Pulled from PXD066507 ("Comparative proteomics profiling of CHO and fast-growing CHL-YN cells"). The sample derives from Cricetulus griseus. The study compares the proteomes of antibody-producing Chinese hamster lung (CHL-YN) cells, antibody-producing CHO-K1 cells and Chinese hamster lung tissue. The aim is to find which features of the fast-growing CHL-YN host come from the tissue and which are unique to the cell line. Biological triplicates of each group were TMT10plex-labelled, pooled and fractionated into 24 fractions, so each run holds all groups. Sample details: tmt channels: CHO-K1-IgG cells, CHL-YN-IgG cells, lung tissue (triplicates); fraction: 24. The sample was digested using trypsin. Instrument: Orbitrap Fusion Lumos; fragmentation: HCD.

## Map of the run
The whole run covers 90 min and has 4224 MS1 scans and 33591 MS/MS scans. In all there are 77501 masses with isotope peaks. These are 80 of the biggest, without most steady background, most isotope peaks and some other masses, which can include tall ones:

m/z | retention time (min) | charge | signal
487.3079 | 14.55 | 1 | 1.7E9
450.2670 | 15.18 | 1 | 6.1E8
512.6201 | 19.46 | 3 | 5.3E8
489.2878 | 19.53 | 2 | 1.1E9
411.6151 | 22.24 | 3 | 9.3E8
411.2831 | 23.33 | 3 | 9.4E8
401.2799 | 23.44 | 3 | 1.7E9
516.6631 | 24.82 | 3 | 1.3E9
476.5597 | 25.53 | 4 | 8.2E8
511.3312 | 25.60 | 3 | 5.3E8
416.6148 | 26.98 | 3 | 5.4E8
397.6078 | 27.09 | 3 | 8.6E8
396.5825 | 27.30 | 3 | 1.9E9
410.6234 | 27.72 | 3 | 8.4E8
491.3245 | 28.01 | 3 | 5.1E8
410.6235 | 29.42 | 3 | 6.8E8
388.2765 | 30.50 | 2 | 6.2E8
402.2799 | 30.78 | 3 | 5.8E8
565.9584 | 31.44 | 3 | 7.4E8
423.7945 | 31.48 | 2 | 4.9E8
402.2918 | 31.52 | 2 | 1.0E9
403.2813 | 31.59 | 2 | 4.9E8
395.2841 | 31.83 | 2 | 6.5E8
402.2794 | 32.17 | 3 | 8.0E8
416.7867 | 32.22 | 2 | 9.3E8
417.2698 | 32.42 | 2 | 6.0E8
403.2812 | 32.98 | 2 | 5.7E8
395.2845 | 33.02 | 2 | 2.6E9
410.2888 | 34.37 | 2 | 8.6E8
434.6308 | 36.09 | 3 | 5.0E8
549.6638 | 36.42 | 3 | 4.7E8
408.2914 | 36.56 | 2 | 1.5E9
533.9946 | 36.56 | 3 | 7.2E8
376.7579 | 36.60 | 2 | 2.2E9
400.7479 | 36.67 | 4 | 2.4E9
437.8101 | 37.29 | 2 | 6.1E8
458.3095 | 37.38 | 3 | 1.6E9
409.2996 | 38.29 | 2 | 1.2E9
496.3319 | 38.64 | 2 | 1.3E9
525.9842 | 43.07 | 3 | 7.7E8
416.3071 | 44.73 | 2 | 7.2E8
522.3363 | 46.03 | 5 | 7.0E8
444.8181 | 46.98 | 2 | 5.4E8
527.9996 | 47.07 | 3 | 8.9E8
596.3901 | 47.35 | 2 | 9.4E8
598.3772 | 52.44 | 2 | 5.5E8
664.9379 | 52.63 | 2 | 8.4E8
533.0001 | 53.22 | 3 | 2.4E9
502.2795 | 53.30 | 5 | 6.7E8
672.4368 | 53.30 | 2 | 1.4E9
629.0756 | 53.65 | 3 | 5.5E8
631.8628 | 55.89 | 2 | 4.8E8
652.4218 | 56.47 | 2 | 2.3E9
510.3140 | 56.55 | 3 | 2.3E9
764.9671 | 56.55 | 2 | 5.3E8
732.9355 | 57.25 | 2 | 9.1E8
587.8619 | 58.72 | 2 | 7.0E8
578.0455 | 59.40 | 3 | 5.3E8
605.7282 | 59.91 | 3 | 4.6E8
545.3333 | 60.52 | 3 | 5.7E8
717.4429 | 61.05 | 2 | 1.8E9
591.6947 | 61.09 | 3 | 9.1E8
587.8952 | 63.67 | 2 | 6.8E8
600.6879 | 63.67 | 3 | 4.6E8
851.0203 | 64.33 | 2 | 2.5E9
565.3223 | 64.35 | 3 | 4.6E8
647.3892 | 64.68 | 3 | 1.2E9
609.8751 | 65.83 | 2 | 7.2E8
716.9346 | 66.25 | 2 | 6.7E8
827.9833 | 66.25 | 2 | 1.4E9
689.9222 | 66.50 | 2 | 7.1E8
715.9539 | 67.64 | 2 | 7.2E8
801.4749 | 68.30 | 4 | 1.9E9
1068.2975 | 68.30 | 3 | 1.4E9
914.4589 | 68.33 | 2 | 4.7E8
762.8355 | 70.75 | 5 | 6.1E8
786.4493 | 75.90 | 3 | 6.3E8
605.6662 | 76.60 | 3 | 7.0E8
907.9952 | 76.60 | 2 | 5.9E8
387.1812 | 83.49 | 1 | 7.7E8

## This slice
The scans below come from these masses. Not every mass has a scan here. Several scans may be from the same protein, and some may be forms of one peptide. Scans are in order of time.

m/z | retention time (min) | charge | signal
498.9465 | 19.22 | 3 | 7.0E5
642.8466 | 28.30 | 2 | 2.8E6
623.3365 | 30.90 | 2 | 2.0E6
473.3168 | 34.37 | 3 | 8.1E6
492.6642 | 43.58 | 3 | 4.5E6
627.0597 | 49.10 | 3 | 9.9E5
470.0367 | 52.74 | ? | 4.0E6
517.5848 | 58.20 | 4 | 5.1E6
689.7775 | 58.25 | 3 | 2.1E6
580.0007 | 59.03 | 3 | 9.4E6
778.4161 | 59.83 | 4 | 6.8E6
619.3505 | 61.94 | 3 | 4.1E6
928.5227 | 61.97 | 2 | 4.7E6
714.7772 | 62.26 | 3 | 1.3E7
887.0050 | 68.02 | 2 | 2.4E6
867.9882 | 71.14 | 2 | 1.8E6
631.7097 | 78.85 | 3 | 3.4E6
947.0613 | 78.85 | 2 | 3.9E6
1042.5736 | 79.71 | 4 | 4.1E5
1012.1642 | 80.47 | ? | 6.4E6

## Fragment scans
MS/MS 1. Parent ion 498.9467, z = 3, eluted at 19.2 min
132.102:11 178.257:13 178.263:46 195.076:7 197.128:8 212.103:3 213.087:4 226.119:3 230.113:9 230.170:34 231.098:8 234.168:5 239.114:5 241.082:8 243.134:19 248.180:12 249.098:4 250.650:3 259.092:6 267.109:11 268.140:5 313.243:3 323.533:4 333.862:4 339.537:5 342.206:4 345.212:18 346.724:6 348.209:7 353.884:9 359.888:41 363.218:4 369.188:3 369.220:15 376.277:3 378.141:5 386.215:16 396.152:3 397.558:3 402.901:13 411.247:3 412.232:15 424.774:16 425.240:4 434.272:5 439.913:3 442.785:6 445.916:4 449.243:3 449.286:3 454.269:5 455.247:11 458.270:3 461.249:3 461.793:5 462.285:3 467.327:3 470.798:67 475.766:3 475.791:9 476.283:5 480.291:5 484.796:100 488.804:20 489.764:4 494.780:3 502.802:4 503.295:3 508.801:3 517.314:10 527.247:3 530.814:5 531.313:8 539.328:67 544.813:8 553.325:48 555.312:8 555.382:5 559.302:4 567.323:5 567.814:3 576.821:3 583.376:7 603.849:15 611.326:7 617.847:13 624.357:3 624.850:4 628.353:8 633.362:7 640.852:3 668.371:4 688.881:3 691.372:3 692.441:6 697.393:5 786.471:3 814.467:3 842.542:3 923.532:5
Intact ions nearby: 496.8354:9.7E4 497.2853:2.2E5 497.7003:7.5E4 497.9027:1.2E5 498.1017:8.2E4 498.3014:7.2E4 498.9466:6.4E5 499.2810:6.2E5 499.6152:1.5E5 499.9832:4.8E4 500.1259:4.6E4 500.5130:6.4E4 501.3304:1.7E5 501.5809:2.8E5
Best hit: TQRPQK(tmt)HEEL (0.99)
Identified fragments:
y1 132.102
b2-H2O 212.103
b2-NH3 213.087
b2 230.113
intact tag 230.170
y2-H2O 243.134
b3-NH3 369.188
int. HEE-H2O 378.141
b3 386.215
int. HEE 396.152
b6-H2O²⁺ 475.791
b6-NH3²⁺ 476.283
b6²⁺ 484.796
y4 527.247
b7-NH3²⁺ 544.813
b7²⁺ 553.325
y7²⁺ 555.312
int. PQK(tmt) 583.376
b5 611.326
b8²⁺ 617.847
y8-H2O²⁺ 624.357
y8-NH3²⁺ 624.850
y8²⁺ 633.362
y9-NH3²⁺ 688.881
y9²⁺ 697.393

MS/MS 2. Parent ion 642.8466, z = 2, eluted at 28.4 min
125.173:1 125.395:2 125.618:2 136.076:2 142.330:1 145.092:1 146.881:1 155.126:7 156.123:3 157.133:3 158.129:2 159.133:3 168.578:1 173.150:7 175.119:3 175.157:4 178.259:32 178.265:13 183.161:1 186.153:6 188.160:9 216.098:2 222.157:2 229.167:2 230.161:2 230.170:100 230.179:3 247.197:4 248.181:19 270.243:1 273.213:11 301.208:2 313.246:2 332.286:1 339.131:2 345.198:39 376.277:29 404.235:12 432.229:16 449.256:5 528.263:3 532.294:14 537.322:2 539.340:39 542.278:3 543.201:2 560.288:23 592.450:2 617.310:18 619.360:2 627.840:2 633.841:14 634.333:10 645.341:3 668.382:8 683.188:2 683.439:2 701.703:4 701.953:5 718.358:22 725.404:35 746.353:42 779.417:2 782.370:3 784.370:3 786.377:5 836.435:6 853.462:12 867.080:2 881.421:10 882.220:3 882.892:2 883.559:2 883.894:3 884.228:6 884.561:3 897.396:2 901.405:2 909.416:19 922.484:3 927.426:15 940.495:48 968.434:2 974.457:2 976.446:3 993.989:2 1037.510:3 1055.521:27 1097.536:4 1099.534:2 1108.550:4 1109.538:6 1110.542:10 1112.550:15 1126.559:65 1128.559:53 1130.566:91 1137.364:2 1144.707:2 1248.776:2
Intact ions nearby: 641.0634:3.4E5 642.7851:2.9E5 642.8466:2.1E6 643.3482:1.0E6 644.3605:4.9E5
Best hit: (tmt)-DSQGEYK(tmt) (0.99)
Identified fragments:
immonium Y 136.076
intact tag 230.170
b1 345.198
y1 376.277
a2 404.235
b2 432.229
a3 532.294
y2 539.340
b3-H2O 542.278
b3 560.288
b4 617.310
precursor-H2O²⁺ 633.841
precursor-NH3²⁺ 634.333
y3 668.382
a5 718.358
y4 725.404
b5 746.353
y5-NH3 836.435
y5 853.462
a6 881.421
b6 909.416
y6-H2O 922.484
y6 940.495

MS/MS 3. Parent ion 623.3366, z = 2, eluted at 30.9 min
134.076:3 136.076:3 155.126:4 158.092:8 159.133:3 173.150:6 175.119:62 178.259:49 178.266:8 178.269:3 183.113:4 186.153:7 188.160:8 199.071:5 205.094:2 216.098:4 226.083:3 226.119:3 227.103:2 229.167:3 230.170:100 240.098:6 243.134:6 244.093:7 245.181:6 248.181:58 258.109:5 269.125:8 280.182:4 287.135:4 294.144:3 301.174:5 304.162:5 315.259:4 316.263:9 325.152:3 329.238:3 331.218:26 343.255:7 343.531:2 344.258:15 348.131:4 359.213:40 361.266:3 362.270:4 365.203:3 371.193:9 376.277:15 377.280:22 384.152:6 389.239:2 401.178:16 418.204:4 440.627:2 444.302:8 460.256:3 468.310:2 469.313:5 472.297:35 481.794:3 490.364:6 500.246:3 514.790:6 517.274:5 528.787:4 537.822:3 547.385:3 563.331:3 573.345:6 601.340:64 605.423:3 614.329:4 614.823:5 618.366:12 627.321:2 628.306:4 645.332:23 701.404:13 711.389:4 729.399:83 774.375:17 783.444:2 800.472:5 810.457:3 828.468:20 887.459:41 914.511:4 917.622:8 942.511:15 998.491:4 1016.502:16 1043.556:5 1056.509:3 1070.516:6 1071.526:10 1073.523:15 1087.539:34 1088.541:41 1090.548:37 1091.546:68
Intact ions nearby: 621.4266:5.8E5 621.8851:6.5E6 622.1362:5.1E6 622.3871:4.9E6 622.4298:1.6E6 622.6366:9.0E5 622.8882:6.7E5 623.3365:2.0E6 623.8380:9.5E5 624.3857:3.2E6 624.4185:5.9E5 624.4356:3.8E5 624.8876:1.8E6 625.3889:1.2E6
Best hit: (tmt)-EIEQVNER (0.99)
Identified fragments:
y1-NH3 158.092
y1 175.119
intact tag 230.170
y2-NH3 287.135
y2 304.162
a1 331.218
b1 359.213
int. IEQ 371.193
y3-NH3 401.178
y3 418.204
a2 444.302
b2 472.297
y4-NH3 500.246
y4 517.274
a3 573.345
b3 601.340
precursor-H2O²⁺ 614.329
precursor-NH3²⁺ 614.823
y5-H2O 627.321
y5-NH3 628.306
y5 645.332
a4 701.404
b4-H2O 711.389
b4 729.399
y6 774.375
a5 800.472
b5-H2O 810.457
b5 828.468
y7 887.459
a6 914.511
b6 942.511

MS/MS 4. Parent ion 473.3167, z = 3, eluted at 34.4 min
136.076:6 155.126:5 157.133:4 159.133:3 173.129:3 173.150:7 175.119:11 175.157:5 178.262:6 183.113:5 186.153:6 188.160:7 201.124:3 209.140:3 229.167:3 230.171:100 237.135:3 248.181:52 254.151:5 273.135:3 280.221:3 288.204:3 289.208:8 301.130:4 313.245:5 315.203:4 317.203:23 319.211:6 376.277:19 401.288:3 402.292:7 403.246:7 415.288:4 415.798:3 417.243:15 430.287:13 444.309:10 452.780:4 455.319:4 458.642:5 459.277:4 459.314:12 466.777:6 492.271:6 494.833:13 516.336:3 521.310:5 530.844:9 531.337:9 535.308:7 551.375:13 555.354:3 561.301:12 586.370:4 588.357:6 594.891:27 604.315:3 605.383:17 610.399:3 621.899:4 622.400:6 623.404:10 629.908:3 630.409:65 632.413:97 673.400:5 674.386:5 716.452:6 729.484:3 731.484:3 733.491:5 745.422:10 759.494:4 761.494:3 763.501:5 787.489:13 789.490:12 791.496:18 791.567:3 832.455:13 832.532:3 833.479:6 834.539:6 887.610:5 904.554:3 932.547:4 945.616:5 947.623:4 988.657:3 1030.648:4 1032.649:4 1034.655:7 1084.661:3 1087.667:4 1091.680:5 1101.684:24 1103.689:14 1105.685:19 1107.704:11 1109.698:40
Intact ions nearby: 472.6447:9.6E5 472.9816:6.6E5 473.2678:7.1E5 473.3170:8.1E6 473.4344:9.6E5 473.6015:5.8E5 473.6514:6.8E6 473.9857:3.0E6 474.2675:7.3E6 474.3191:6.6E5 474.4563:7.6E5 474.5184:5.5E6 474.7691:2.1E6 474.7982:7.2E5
Best hit: (tmt)-SLTGK(tmt)PK(tmt) (0.90)
Identified fragments:
intact tag 230.171
a1 289.208
b1 317.203
y1 376.277
a2 402.292
y3²⁺ 415.798
b2 430.287
y4²⁺ 444.309
y2-H2O 455.319
y5²⁺ 494.833
b3 531.337
y6²⁺ 551.375
b4 588.357
y4 887.610
b5 945.616
y5 988.657

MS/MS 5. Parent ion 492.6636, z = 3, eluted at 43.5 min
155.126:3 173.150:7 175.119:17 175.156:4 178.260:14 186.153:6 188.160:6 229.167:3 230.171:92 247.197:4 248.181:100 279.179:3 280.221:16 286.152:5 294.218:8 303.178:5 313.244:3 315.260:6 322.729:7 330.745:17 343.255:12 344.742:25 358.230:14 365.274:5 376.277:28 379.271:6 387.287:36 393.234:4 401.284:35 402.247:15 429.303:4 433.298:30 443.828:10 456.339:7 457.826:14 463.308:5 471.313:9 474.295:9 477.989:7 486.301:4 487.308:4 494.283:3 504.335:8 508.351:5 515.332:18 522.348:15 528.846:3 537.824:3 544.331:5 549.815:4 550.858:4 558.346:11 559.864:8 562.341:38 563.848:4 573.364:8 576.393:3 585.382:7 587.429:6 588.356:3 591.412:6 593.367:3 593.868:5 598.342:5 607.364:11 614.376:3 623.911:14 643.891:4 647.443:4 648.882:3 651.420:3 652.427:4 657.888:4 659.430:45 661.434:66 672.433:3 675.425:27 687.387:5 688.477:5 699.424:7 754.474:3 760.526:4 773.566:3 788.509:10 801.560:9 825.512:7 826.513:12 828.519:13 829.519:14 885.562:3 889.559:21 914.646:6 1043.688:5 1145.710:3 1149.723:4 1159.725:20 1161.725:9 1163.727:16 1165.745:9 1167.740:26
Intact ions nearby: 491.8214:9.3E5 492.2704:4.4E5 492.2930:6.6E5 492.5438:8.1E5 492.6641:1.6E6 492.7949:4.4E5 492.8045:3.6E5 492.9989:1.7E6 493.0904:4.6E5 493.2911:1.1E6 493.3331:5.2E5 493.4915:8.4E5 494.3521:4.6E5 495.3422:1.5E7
Best hit: (tmt)-K(tmt)TLIEGK(tmt) (0.99)
Identified fragments:
intact tag 230.171
b1²⁺ 294.218
b2²⁺ 344.742
y1 376.277
b3²⁺ 401.284
y2 433.298
b4²⁺ 457.826
b5²⁺ 522.348
y3-H2O 544.331
b6²⁺ 550.858
y3 562.341
b1 587.429
y4 675.425
b2 688.477
a3 773.566
y5 788.509
b3 801.560
y6 889.559
b4 914.646
b5 1043.688

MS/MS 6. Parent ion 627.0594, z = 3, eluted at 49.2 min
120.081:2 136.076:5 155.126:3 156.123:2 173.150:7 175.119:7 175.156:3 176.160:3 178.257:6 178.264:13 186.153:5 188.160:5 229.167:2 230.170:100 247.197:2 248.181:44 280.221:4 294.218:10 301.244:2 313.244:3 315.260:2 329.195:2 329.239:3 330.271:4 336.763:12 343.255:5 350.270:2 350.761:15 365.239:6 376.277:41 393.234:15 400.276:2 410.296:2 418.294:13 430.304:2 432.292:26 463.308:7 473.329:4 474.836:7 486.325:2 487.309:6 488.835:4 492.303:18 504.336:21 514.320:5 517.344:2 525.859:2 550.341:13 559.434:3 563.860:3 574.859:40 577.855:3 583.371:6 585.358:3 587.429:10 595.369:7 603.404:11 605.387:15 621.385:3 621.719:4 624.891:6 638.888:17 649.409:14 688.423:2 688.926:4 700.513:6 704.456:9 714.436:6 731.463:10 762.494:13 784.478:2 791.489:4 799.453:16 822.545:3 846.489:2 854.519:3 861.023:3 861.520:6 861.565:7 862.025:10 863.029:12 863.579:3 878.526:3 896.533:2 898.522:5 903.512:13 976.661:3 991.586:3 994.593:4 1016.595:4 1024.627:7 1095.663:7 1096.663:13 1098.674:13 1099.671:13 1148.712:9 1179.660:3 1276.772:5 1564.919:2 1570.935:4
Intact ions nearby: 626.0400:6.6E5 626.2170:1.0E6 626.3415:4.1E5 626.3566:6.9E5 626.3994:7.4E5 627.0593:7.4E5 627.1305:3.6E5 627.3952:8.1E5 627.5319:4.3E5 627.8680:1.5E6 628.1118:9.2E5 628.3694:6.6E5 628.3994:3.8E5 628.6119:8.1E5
Best hit: (tmt)-K(tmt)IYIGDQVQK(tmt) (0.99)
Identified fragments:
immonium Y 136.076
intact tag 230.170
b1²⁺ 294.218
b2²⁺ 350.761
y1 376.277
b3²⁺ 432.292
y2-H2O 486.325
y2-NH3 487.309
b4²⁺ 488.835
y2 504.336
b5²⁺ 517.344
a1 559.434
b6²⁺ 574.859
b1 587.429
y3 603.404
precursor-NH3³⁺ 621.385
precursor-NH3³⁺ 13C 621.719
b7²⁺ 638.888
b8²⁺ 688.423
b8²⁺ 13C 688.926
b2 700.513
y4-NH3 714.436
y4 731.463
y5 846.489
b3 863.579
y6 903.512
b4 976.661
y7 1016.595
b6 1148.712
y8 1179.660
b7 1276.772

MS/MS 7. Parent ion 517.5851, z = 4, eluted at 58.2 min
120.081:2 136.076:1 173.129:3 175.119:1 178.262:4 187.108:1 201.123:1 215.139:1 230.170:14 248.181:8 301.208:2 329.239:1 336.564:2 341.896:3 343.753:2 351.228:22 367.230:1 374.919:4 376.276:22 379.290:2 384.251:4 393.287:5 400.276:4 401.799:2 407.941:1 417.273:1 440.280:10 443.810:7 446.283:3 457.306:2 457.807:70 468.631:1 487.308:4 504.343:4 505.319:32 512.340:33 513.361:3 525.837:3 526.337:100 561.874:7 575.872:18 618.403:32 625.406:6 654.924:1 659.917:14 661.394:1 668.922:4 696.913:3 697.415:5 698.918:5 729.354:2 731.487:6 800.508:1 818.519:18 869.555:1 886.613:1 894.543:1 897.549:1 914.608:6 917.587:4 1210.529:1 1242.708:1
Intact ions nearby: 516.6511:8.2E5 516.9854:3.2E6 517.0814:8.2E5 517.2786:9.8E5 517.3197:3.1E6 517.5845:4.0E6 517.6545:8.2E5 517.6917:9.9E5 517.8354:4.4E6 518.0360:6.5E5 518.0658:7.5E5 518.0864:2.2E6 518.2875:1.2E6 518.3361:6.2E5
Best hit: (tmt)-VK(tmt)VEHVVSILEK(tmt) (0.99)
Identified fragments:
int. SI-CO 173.129
int. VS 187.108
int. SI 201.123
intact tag 230.170
b1 329.239
b2²⁺ 343.753
b5³⁺ 351.228
y1 376.276
b6³⁺ 384.251
b3²⁺ 393.287
b7³⁺ 417.273
b8³⁺ 446.283
b4²⁺ 457.807
y2-H2O 487.308
y2 505.319
b5²⁺ 526.337
b6²⁺ 575.872
y3 618.403
b7²⁺ 625.406
b8-H2O²⁺ 659.917
b8²⁺ 668.922
y4 731.487
y5-H2O 800.508
y5 818.519
a4 886.613
b4 914.608
y6 917.587

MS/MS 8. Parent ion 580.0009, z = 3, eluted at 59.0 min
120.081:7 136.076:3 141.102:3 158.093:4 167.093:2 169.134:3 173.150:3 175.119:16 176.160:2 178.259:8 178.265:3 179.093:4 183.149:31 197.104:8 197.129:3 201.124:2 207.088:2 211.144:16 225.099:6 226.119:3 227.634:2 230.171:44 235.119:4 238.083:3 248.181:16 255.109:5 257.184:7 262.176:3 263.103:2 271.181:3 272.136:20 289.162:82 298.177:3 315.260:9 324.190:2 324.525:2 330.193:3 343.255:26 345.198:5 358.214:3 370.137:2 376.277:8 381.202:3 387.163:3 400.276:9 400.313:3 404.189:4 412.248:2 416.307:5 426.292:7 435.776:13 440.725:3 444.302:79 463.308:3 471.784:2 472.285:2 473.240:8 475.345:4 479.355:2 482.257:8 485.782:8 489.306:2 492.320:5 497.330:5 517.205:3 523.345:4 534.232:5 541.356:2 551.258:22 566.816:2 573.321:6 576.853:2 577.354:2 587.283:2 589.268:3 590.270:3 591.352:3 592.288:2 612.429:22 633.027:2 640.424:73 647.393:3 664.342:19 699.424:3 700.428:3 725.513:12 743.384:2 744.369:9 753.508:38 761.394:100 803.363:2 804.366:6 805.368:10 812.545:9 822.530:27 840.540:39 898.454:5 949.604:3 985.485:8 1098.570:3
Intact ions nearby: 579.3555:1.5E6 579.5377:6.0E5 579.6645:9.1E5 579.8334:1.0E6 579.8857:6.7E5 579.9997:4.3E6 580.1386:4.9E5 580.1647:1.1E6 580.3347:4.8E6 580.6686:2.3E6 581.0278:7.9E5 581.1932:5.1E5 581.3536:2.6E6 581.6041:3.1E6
Best hit: (tmt)-LTPVLSHPIFDNR (0.99)
Identified fragments:
immonium F 120.081
y1-NH3 158.093
int. PV-CO 169.134
y1 175.119
int. PI-CO 183.149
int. SH-CO 197.104
int. PV 197.129
int. LS 201.124
int. SH-H2O 207.088
int. PI 211.144
int. SH 225.099
intact tag 230.171
int. HP 235.119
int. FD 263.103
y2-NH3 272.136
y2 289.162
int. TPV 298.177
a1 315.260
b1 343.255
int. PIF 358.214
y6²⁺ 381.202
y3-NH3 387.163
y3 404.189
a2 416.307
b2-H2O 426.292
y7-H2O²⁺ 440.725
b2 444.302
int. PIFD 473.240
b7²⁺ 489.306
b3-H2O 523.345
y4-NH3 534.232
b3 541.356
y4 551.258
int. PIFDN 587.283
a4 612.429
b4 640.424
y5 664.342
a5 725.513
y6-H2O 743.384
y6-NH3 744.369
b5 753.508
y6 761.394
a6 812.545
b6-H2O 822.530
b6 840.540
y7 898.454
y8 985.485
y9 1098.570

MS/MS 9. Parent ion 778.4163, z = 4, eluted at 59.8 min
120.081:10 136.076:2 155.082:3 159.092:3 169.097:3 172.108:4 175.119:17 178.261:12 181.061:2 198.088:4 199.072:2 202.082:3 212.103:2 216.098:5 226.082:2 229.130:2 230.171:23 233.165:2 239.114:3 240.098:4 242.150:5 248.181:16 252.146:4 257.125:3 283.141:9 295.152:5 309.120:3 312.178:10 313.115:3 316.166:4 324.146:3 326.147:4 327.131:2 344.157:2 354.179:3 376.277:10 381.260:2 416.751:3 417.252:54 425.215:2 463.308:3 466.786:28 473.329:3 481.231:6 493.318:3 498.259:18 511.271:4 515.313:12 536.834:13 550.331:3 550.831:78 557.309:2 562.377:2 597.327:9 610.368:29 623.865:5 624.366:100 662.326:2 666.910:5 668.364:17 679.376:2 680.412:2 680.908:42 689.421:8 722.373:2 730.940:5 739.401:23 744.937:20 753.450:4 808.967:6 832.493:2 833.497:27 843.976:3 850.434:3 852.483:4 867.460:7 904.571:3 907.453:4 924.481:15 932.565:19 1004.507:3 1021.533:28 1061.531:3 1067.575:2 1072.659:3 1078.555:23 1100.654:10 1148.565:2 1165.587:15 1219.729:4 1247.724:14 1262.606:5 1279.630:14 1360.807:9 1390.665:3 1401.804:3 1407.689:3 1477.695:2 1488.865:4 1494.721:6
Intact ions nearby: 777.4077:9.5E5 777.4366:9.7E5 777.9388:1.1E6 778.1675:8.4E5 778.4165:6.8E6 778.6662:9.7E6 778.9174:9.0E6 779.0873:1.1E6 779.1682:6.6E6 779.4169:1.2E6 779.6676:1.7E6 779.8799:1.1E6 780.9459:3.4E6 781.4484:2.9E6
Best hit: (tmt)-MK(tmt)DVPAFLQQSQNSGPGQAAVWHR (0.99)
Identified fragments:
immonium F 120.081
int. GP 155.082
immonium W 159.092
int. PA 169.097
y1 175.119
int. QS-H2O 198.088
int. NS 202.082
int. GPG 212.103
int. QS 216.098
int. QQ-CO 229.130
intact tag 230.171
int. LQ 242.150
int. QQ 257.125
int. PGQ 283.141
y2-NH3 295.152
y2 312.178
int. PAF 316.166
int. WH 324.146
int. QQS-H2O 326.147
int. QQS 344.157
int. PGQA 354.179
b3²⁺ 417.252
int. PGQAA 425.215
b4²⁺ 466.786
y3-NH3 481.231
y3 498.259
y9²⁺ 511.271
b5²⁺ 515.313
b6²⁺ 550.831
int. PAFLQ 557.309
y4 597.327
b7²⁺ 624.366
y5 668.364
b8²⁺ 680.908
y6-NH3 722.373
y6 739.401
b9²⁺ 744.937
b10²⁺ 808.967
b3 833.497
b11-NH3²⁺ 843.976
y7-NH3 850.434
b11²⁺ 852.483
y7 867.460
a4 904.571
y8-NH3 907.453
y8 924.481
b4 932.565
y9-NH3 1004.507
y9 1021.533
y10-NH3 1061.531
a6 1072.659
y10 1078.555
b6 1100.654
y11-NH3 1148.565
y11 1165.587
a7 1219.729
b7 1247.724
y12-NH3 1262.606
y12 1279.630
b8 1360.807
y13-NH3 1390.665
y13 1407.689
y14-NH3 1477.695
b9 1488.865
y14 1494.721

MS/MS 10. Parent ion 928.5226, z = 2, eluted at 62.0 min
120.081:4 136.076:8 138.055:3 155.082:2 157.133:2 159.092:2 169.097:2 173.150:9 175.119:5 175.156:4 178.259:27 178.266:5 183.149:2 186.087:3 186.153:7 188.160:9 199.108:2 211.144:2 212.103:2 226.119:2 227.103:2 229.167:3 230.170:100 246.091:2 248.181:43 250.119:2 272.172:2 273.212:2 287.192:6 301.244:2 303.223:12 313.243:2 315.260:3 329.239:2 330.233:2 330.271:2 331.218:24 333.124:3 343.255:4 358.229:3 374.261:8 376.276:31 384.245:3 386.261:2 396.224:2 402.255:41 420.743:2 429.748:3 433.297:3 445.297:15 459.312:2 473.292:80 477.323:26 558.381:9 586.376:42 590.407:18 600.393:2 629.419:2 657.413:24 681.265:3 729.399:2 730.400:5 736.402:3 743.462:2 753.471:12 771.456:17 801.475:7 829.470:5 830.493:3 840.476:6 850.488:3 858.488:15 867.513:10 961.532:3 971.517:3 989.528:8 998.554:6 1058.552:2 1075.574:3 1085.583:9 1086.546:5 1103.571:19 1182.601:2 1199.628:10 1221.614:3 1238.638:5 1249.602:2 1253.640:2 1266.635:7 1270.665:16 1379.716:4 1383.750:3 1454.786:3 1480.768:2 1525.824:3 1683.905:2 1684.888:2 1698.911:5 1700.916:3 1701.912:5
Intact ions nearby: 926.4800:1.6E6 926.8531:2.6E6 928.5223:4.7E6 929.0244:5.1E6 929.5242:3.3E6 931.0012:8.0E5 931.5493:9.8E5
Best hit: (tmt)-TAAIANSMNYLTK(tmt) (0.99)
Identified fragments:
immonium Y 136.076
int. AN 186.087
intact tag 230.170
int. MN 246.091
a1 303.223
b1 331.218
int. NSM 333.124
a2 374.261
y1 376.276
b2-H2O 384.245
b2 402.255
a3 445.297
y2-H2O 459.312
b3 473.292
y2 477.323
a4 558.381
b4 586.376
y3 590.407
a5 629.419
b5 657.413
a6 743.462
y4 753.471
b6 771.456
a7 830.493
b7-H2O 840.476
y5-NH3 850.488
b7 858.488
y5 867.513
a8 961.532
b8-H2O 971.517
b8 989.528
y6 998.554
a9 1075.574
y7 1085.583
b9-NH3 1086.546
b9 1103.571
y8-NH3 1182.601
y8 1199.628
a10 1238.638
b10-NH3 1249.602
y9-NH3 1253.640
b10 1266.635
y9 1270.665
b11 1379.716
y10 1383.750
y11 1454.786
b12 1480.768
y12 1525.824

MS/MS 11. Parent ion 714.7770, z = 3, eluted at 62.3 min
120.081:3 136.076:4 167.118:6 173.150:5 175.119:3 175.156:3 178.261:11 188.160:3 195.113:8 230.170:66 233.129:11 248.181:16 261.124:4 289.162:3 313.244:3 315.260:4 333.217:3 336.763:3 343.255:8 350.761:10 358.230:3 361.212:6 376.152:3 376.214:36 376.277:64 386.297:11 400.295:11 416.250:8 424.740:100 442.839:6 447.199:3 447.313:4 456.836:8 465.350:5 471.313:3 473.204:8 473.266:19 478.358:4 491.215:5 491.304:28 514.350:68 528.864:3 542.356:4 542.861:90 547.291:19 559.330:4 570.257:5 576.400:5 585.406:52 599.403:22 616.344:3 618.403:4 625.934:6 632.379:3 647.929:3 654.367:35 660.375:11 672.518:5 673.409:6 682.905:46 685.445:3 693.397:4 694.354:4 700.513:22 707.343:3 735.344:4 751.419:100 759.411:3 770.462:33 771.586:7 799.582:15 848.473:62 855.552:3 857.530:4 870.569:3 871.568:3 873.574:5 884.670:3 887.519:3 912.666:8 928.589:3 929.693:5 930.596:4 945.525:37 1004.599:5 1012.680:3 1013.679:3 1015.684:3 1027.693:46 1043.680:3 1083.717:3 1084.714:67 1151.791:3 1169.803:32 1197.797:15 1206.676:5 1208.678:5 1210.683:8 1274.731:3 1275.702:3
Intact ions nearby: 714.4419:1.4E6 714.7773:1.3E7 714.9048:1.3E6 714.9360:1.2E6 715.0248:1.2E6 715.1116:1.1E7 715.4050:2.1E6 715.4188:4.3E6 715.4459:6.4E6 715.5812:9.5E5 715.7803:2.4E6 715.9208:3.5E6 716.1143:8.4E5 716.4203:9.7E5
Best hit: (tmt)-LK(tmt)VLDGIPPPYDK(tmt) (0.99)
Identified fragments:
immonium Y 136.076
int. PP-CO 167.118
int. PP 195.113
intact tag 230.170
int. PY-CO 233.129
int. PY 261.124
a1 315.260
b1 343.255
b2²⁺ 350.761
int. PYD 376.152
y4²⁺ 376.214
y1 376.277
b3²⁺ 400.295
y5²⁺ 424.740
b4²⁺ 456.836
int. PPYD 473.204
y6²⁺ 473.266
y2 491.304
b5²⁺ 514.350
b6²⁺ 542.861
int. PPPYD 570.257
b7²⁺ 599.403
b8²⁺ 647.929
y3 654.367
a2 672.518
int. K(tmt)VLD 685.445
b2 700.513
y4 751.419
a3 771.586
b3 799.582
y5 848.473
a4 884.670
b4 912.666
y6 945.525
b5 1027.693
b6 1084.714
a7 1169.803
b7 1197.797

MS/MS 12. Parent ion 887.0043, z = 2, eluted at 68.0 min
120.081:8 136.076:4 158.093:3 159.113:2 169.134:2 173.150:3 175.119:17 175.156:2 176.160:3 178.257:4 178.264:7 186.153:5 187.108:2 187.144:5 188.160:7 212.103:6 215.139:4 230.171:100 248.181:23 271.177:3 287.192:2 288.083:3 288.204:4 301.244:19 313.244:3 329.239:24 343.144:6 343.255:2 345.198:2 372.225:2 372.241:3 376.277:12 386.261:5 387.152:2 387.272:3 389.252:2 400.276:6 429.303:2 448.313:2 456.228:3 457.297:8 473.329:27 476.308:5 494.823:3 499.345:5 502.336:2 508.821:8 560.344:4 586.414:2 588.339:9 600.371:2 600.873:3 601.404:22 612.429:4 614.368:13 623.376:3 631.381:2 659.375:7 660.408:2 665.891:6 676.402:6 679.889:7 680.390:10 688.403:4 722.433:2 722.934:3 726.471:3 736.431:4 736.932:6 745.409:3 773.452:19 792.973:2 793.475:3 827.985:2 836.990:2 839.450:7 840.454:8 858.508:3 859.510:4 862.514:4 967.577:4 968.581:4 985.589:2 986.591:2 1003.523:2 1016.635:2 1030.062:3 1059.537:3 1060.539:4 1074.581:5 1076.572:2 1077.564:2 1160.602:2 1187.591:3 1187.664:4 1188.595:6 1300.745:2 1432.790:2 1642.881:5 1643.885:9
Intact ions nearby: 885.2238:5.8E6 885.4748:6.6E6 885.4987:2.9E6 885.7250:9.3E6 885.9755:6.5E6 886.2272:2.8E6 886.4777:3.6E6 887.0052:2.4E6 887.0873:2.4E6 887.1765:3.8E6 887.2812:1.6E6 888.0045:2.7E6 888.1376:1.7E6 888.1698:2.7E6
Best hit: (tmt)-VFFTDYGQIPK(tmt) (0.99)
Identified fragments:
immonium F 120.081
immonium Y 136.076
intact tag 230.171
a1 301.244
b1 329.239
y1 376.277
a2 448.313
y2 473.329
b2 476.308
y3 586.414
b3 623.376
b5 839.450
b7 1059.537
b7 13C 1060.539
b8 1187.591

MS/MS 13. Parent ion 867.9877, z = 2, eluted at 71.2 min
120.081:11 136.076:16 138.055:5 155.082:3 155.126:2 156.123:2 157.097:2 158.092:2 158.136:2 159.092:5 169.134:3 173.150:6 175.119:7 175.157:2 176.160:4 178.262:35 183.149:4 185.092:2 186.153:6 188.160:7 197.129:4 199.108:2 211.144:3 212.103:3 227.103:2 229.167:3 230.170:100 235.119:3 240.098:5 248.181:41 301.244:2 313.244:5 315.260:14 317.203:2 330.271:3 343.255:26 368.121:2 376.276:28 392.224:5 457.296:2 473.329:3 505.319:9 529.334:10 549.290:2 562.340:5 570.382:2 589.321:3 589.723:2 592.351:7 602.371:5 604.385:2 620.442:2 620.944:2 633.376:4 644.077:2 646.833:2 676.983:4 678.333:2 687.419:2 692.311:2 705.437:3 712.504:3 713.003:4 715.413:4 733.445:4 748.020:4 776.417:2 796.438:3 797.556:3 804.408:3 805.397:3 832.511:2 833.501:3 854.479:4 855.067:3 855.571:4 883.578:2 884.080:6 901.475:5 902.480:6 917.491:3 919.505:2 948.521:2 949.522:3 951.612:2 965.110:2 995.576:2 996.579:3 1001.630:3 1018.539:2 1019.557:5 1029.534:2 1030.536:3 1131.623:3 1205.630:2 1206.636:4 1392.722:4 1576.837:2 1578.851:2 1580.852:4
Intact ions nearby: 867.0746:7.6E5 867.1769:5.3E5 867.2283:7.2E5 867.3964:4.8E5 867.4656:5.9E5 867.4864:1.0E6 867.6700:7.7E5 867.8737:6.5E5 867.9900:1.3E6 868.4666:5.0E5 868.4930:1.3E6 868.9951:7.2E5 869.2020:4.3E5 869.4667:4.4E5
Best hit: (tmt)-LWWADQLSEK(tmt) picked at isotope +1 (0.99)
Identified fragments:
immonium W 159.092
intact tag 230.170
a1 315.260
b1 343.255
y1 376.276
y2 505.319
b2 529.334
y3 592.351
a3 687.419
y4 705.437
b3 715.413
y5 833.501
b5 901.475
b5 13C 902.480
y6 948.521
y6 13C 949.522
y7 1019.557
b6 1029.534
b6 13C 1030.536
y8 1205.630
y8 13C 1206.636

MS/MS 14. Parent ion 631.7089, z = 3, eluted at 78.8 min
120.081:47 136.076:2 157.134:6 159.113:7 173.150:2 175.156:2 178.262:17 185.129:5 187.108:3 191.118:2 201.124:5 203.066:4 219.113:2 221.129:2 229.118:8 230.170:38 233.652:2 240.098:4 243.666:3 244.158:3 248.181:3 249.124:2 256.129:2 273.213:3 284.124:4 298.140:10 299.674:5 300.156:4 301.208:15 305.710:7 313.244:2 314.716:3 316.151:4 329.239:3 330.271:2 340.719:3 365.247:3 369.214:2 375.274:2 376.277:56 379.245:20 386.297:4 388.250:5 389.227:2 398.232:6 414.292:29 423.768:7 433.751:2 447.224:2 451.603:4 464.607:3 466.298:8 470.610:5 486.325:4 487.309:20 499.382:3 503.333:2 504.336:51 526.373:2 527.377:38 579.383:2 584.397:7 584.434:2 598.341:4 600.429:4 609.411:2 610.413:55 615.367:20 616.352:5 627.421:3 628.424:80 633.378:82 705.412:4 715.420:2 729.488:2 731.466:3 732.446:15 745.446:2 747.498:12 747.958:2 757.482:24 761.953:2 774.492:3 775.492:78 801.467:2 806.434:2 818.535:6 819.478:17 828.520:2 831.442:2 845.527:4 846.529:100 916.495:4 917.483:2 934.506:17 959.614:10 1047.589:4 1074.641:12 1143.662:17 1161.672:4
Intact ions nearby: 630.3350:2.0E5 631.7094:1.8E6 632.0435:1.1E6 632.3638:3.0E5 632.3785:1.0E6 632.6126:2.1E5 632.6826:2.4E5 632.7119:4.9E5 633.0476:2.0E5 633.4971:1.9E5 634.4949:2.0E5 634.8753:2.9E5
Best hit: (tmt)-AILTFALDSVEQK(tmt) (0.99)
Identified fragments:
immonium F 120.081
int. AL-CO 157.134
int. SV-CO 159.113
int. AL 185.129
int. SV 187.108
int. FA-CO 191.118
int. LD-CO 201.124
int. DS 203.066
int. FA 219.113
int. TF-CO 221.129
int. LD 229.118
intact tag 230.170
y2-NH3²⁺ 244.158
int. TF 249.124
a1 273.213
int. LDS-H2O 298.140
int. ALD 300.156
b1 301.208
int. LDS 316.151
y1 376.277
a2 386.297
b2 414.292
int. FALD 447.224
y2-H2O 486.325
y2-NH3 487.309
a3 499.382
y2 504.336
b3 527.377
a4 600.429
b4-H2O 610.413
y3-H2O 615.367
y3-NH3 616.352
b4 628.424
y3 633.378
y4-NH3 715.420
y4 732.446
a5 747.498
b5-H2O 757.482
b5 775.492
y5-H2O 801.467
a6 818.535
y5 819.478
b6-H2O 828.520
b6 846.529
y6-H2O 916.495
y6-NH3 917.483
y6 934.506
b7 959.614
y7 1047.589
b8 1074.641
b9-H2O 1143.662
b9 1161.672

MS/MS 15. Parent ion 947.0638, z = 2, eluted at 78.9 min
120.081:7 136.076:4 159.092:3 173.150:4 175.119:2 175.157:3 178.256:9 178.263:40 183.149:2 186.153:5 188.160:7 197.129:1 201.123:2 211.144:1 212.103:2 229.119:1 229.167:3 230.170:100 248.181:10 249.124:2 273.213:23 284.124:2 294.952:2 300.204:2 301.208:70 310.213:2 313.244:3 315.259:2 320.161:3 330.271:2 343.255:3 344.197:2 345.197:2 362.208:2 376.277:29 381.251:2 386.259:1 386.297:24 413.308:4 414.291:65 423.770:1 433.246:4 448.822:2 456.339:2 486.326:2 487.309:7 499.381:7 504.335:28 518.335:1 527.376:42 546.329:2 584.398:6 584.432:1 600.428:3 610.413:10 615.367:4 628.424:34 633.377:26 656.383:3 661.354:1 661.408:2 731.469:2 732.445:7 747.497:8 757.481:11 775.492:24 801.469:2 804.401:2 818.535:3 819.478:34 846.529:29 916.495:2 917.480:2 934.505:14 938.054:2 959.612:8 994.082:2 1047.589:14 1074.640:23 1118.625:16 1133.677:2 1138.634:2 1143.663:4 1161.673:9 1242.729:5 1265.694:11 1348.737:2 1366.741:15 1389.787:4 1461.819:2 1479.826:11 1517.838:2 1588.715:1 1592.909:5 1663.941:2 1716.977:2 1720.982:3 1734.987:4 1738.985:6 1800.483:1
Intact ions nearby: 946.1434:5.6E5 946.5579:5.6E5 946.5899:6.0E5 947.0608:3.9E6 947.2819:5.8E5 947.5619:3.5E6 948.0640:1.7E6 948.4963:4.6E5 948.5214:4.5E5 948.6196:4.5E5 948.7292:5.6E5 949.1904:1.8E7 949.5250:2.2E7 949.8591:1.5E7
The same neutral mass as scan 14, in a different charge state and at about the same time. Recurring here: scan 14's b9, y1, y2, y3, y4, y5, y6 and y7.
Best hit: (tmt)-AILTFALDSVEQK(tmt) (0.99)
Identified fragments:
immonium F 120.081
int. LD-CO 201.123
int. LD 229.119
intact tag 230.170
int. TF 249.124
a1 273.213
b1 301.208
int. TFA 320.161
int. LTF-H2O 344.197
int. LTF 362.208
y1 376.277
a2 386.297
b2 414.291
int. LTFA 433.246
y2-H2O 486.326
y2-NH3 487.309
a3 499.381
y2 504.335
b3 527.376
a4 600.428
b4-H2O 610.413
y3-H2O 615.367
b4 628.424
y3 633.377
y4 732.445
a5 747.497
b5-H2O 757.481
b5 775.492
y5-H2O 801.469
a6 818.535
y5 819.478
b6 846.529
y6-H2O 916.495
y6-NH3 917.480
y6 934.505
precursor-H2O²⁺ 938.054
b7 959.612
y7 1047.589
b8 1074.640
y8 1118.625
a9 1133.677
b9-H2O 1143.663
b9 1161.673
b10-H2O 1242.729
y9 1265.694
y10-H2O 1348.737
y10 1366.741
b11 1389.787
y11-H2O 1461.819
y11 1479.826
b12 1517.838
y12 1592.909

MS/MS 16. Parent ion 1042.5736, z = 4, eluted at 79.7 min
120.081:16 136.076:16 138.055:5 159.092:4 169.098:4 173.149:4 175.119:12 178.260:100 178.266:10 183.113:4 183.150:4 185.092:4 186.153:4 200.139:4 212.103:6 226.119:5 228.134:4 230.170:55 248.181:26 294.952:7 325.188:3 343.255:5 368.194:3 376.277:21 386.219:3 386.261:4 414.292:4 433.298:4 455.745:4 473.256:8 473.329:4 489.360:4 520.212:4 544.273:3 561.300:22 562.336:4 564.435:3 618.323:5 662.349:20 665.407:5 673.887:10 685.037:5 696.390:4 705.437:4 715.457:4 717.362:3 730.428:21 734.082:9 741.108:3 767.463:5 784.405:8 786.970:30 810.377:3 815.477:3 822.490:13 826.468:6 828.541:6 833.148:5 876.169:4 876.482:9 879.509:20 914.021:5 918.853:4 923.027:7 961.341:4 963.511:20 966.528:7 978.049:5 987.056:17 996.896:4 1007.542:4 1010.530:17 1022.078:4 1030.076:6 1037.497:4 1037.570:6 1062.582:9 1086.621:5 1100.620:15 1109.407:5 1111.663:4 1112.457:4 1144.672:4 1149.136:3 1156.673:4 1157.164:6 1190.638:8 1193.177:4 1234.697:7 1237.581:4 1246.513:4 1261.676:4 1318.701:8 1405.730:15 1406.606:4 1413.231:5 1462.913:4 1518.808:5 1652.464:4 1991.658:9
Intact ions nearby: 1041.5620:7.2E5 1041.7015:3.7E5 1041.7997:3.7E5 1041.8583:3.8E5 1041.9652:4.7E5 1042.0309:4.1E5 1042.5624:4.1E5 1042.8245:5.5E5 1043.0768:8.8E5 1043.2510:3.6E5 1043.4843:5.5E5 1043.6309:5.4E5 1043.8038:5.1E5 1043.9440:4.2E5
Best hit: (tmt)-NEPVDRPPVLLIANSQNILATYLSGAQVSTITPTSTR picked at isotope +1 (0.99)
Identified fragments:
immonium Y 136.076
y1 175.119
intact tag 230.170
b2 473.256
y5-NH3 544.273
y5 561.300
y6 662.349
b10²⁺ 673.887
b11²⁺ 730.428
b5 784.405
b12²⁺ 786.970
b13²⁺ 822.490
y8 876.482
b14²⁺ 879.509
b15-H2O²⁺ 914.021
b15²⁺ 923.027
y9 963.511
b16-H2O²⁺ 978.049
b16²⁺ 987.056
y10 1062.582
b18²⁺ 1100.620
b19²⁺ 1157.164
y11 1190.638
b21-NH3²⁺ 1234.697
y12 1261.676
y13 1318.701
y14 1405.730
y15 1518.808

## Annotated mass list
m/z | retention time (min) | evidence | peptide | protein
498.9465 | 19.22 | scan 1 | TQRPQK(tmt)HEEL | Uggt1
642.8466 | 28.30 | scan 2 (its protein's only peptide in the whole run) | (tmt)-DSQGEYK(tmt) | DNA polymerase epsilon catalytic subunit (A0A8C2LTS9) (rests on one peptide)
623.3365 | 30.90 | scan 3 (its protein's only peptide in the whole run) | (tmt)-EIEQVNER | Tfpt (rests on one peptide)
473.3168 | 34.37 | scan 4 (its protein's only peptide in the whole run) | (tmt)-SLTGK(tmt)PK(tmt) | CASP 3 (rests on one peptide)
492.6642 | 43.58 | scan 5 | (tmt)-K(tmt)TLIEGK(tmt) | Lrp1
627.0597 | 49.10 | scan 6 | (tmt)-K(tmt)IYIGDQVQK(tmt) | Xpo7
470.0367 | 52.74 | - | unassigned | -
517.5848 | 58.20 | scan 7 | (tmt)-VK(tmt)VEHVVSILEK(tmt) | Uggt1
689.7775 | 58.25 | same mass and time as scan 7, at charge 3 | (tmt)-VK(tmt)VEHVVSILEK(tmt) | Uggt1
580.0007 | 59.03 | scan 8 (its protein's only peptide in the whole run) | (tmt)-LTPVLSHPIFDNR | Rela (rests on one peptide)
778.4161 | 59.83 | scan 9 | (tmt)-MK(tmt)DVPAFLQQSQNSGPGQAAVWHR | Psmd13
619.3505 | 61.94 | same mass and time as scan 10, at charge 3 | (tmt)-TAAIANSMNYLTK(tmt) | Uggt1
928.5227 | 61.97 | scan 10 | (tmt)-TAAIANSMNYLTK(tmt) | Uggt1
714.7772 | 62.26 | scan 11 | (tmt)-LK(tmt)VLDGIPPPYDK(tmt) | Rpl13a
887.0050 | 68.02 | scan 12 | (tmt)-VFFTDYGQIPK(tmt) | Lrp1
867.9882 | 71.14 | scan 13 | (tmt)-LWWADQLSEK(tmt) picked at isotope +1 | Lrp1
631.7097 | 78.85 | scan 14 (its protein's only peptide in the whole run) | (tmt)-AILTFALDSVEQK(tmt) | Exosc5 (rests on one peptide)
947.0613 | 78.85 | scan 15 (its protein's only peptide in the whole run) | (tmt)-AILTFALDSVEQK(tmt) | Exosc5 (rests on one peptide)
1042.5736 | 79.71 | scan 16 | (tmt)-NEPVDRPPVLLIANSQNILATYLSGAQVSTITPTSTR picked at isotope +1 | Lrp1
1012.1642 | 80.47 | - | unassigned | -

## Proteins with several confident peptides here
- Scans 1, 7 and 10: 3 peptides of UDP-glucose:glycoprotein glucosyltransferase 1 (Uggt1, A0A9J7EYJ7). These scans cover residues 594-605, 742-754 and 1546-1555 of its 1555 residues.
- Scans 5, 12, 13 and 16: 4 peptides of Prolow-density lipoprotein receptor-related protein 1 (Lrp1, A0A8C2LX46). These scans cover residues 193-229, 338-348, 641-647 and 1799-1808 of its 4544 residues.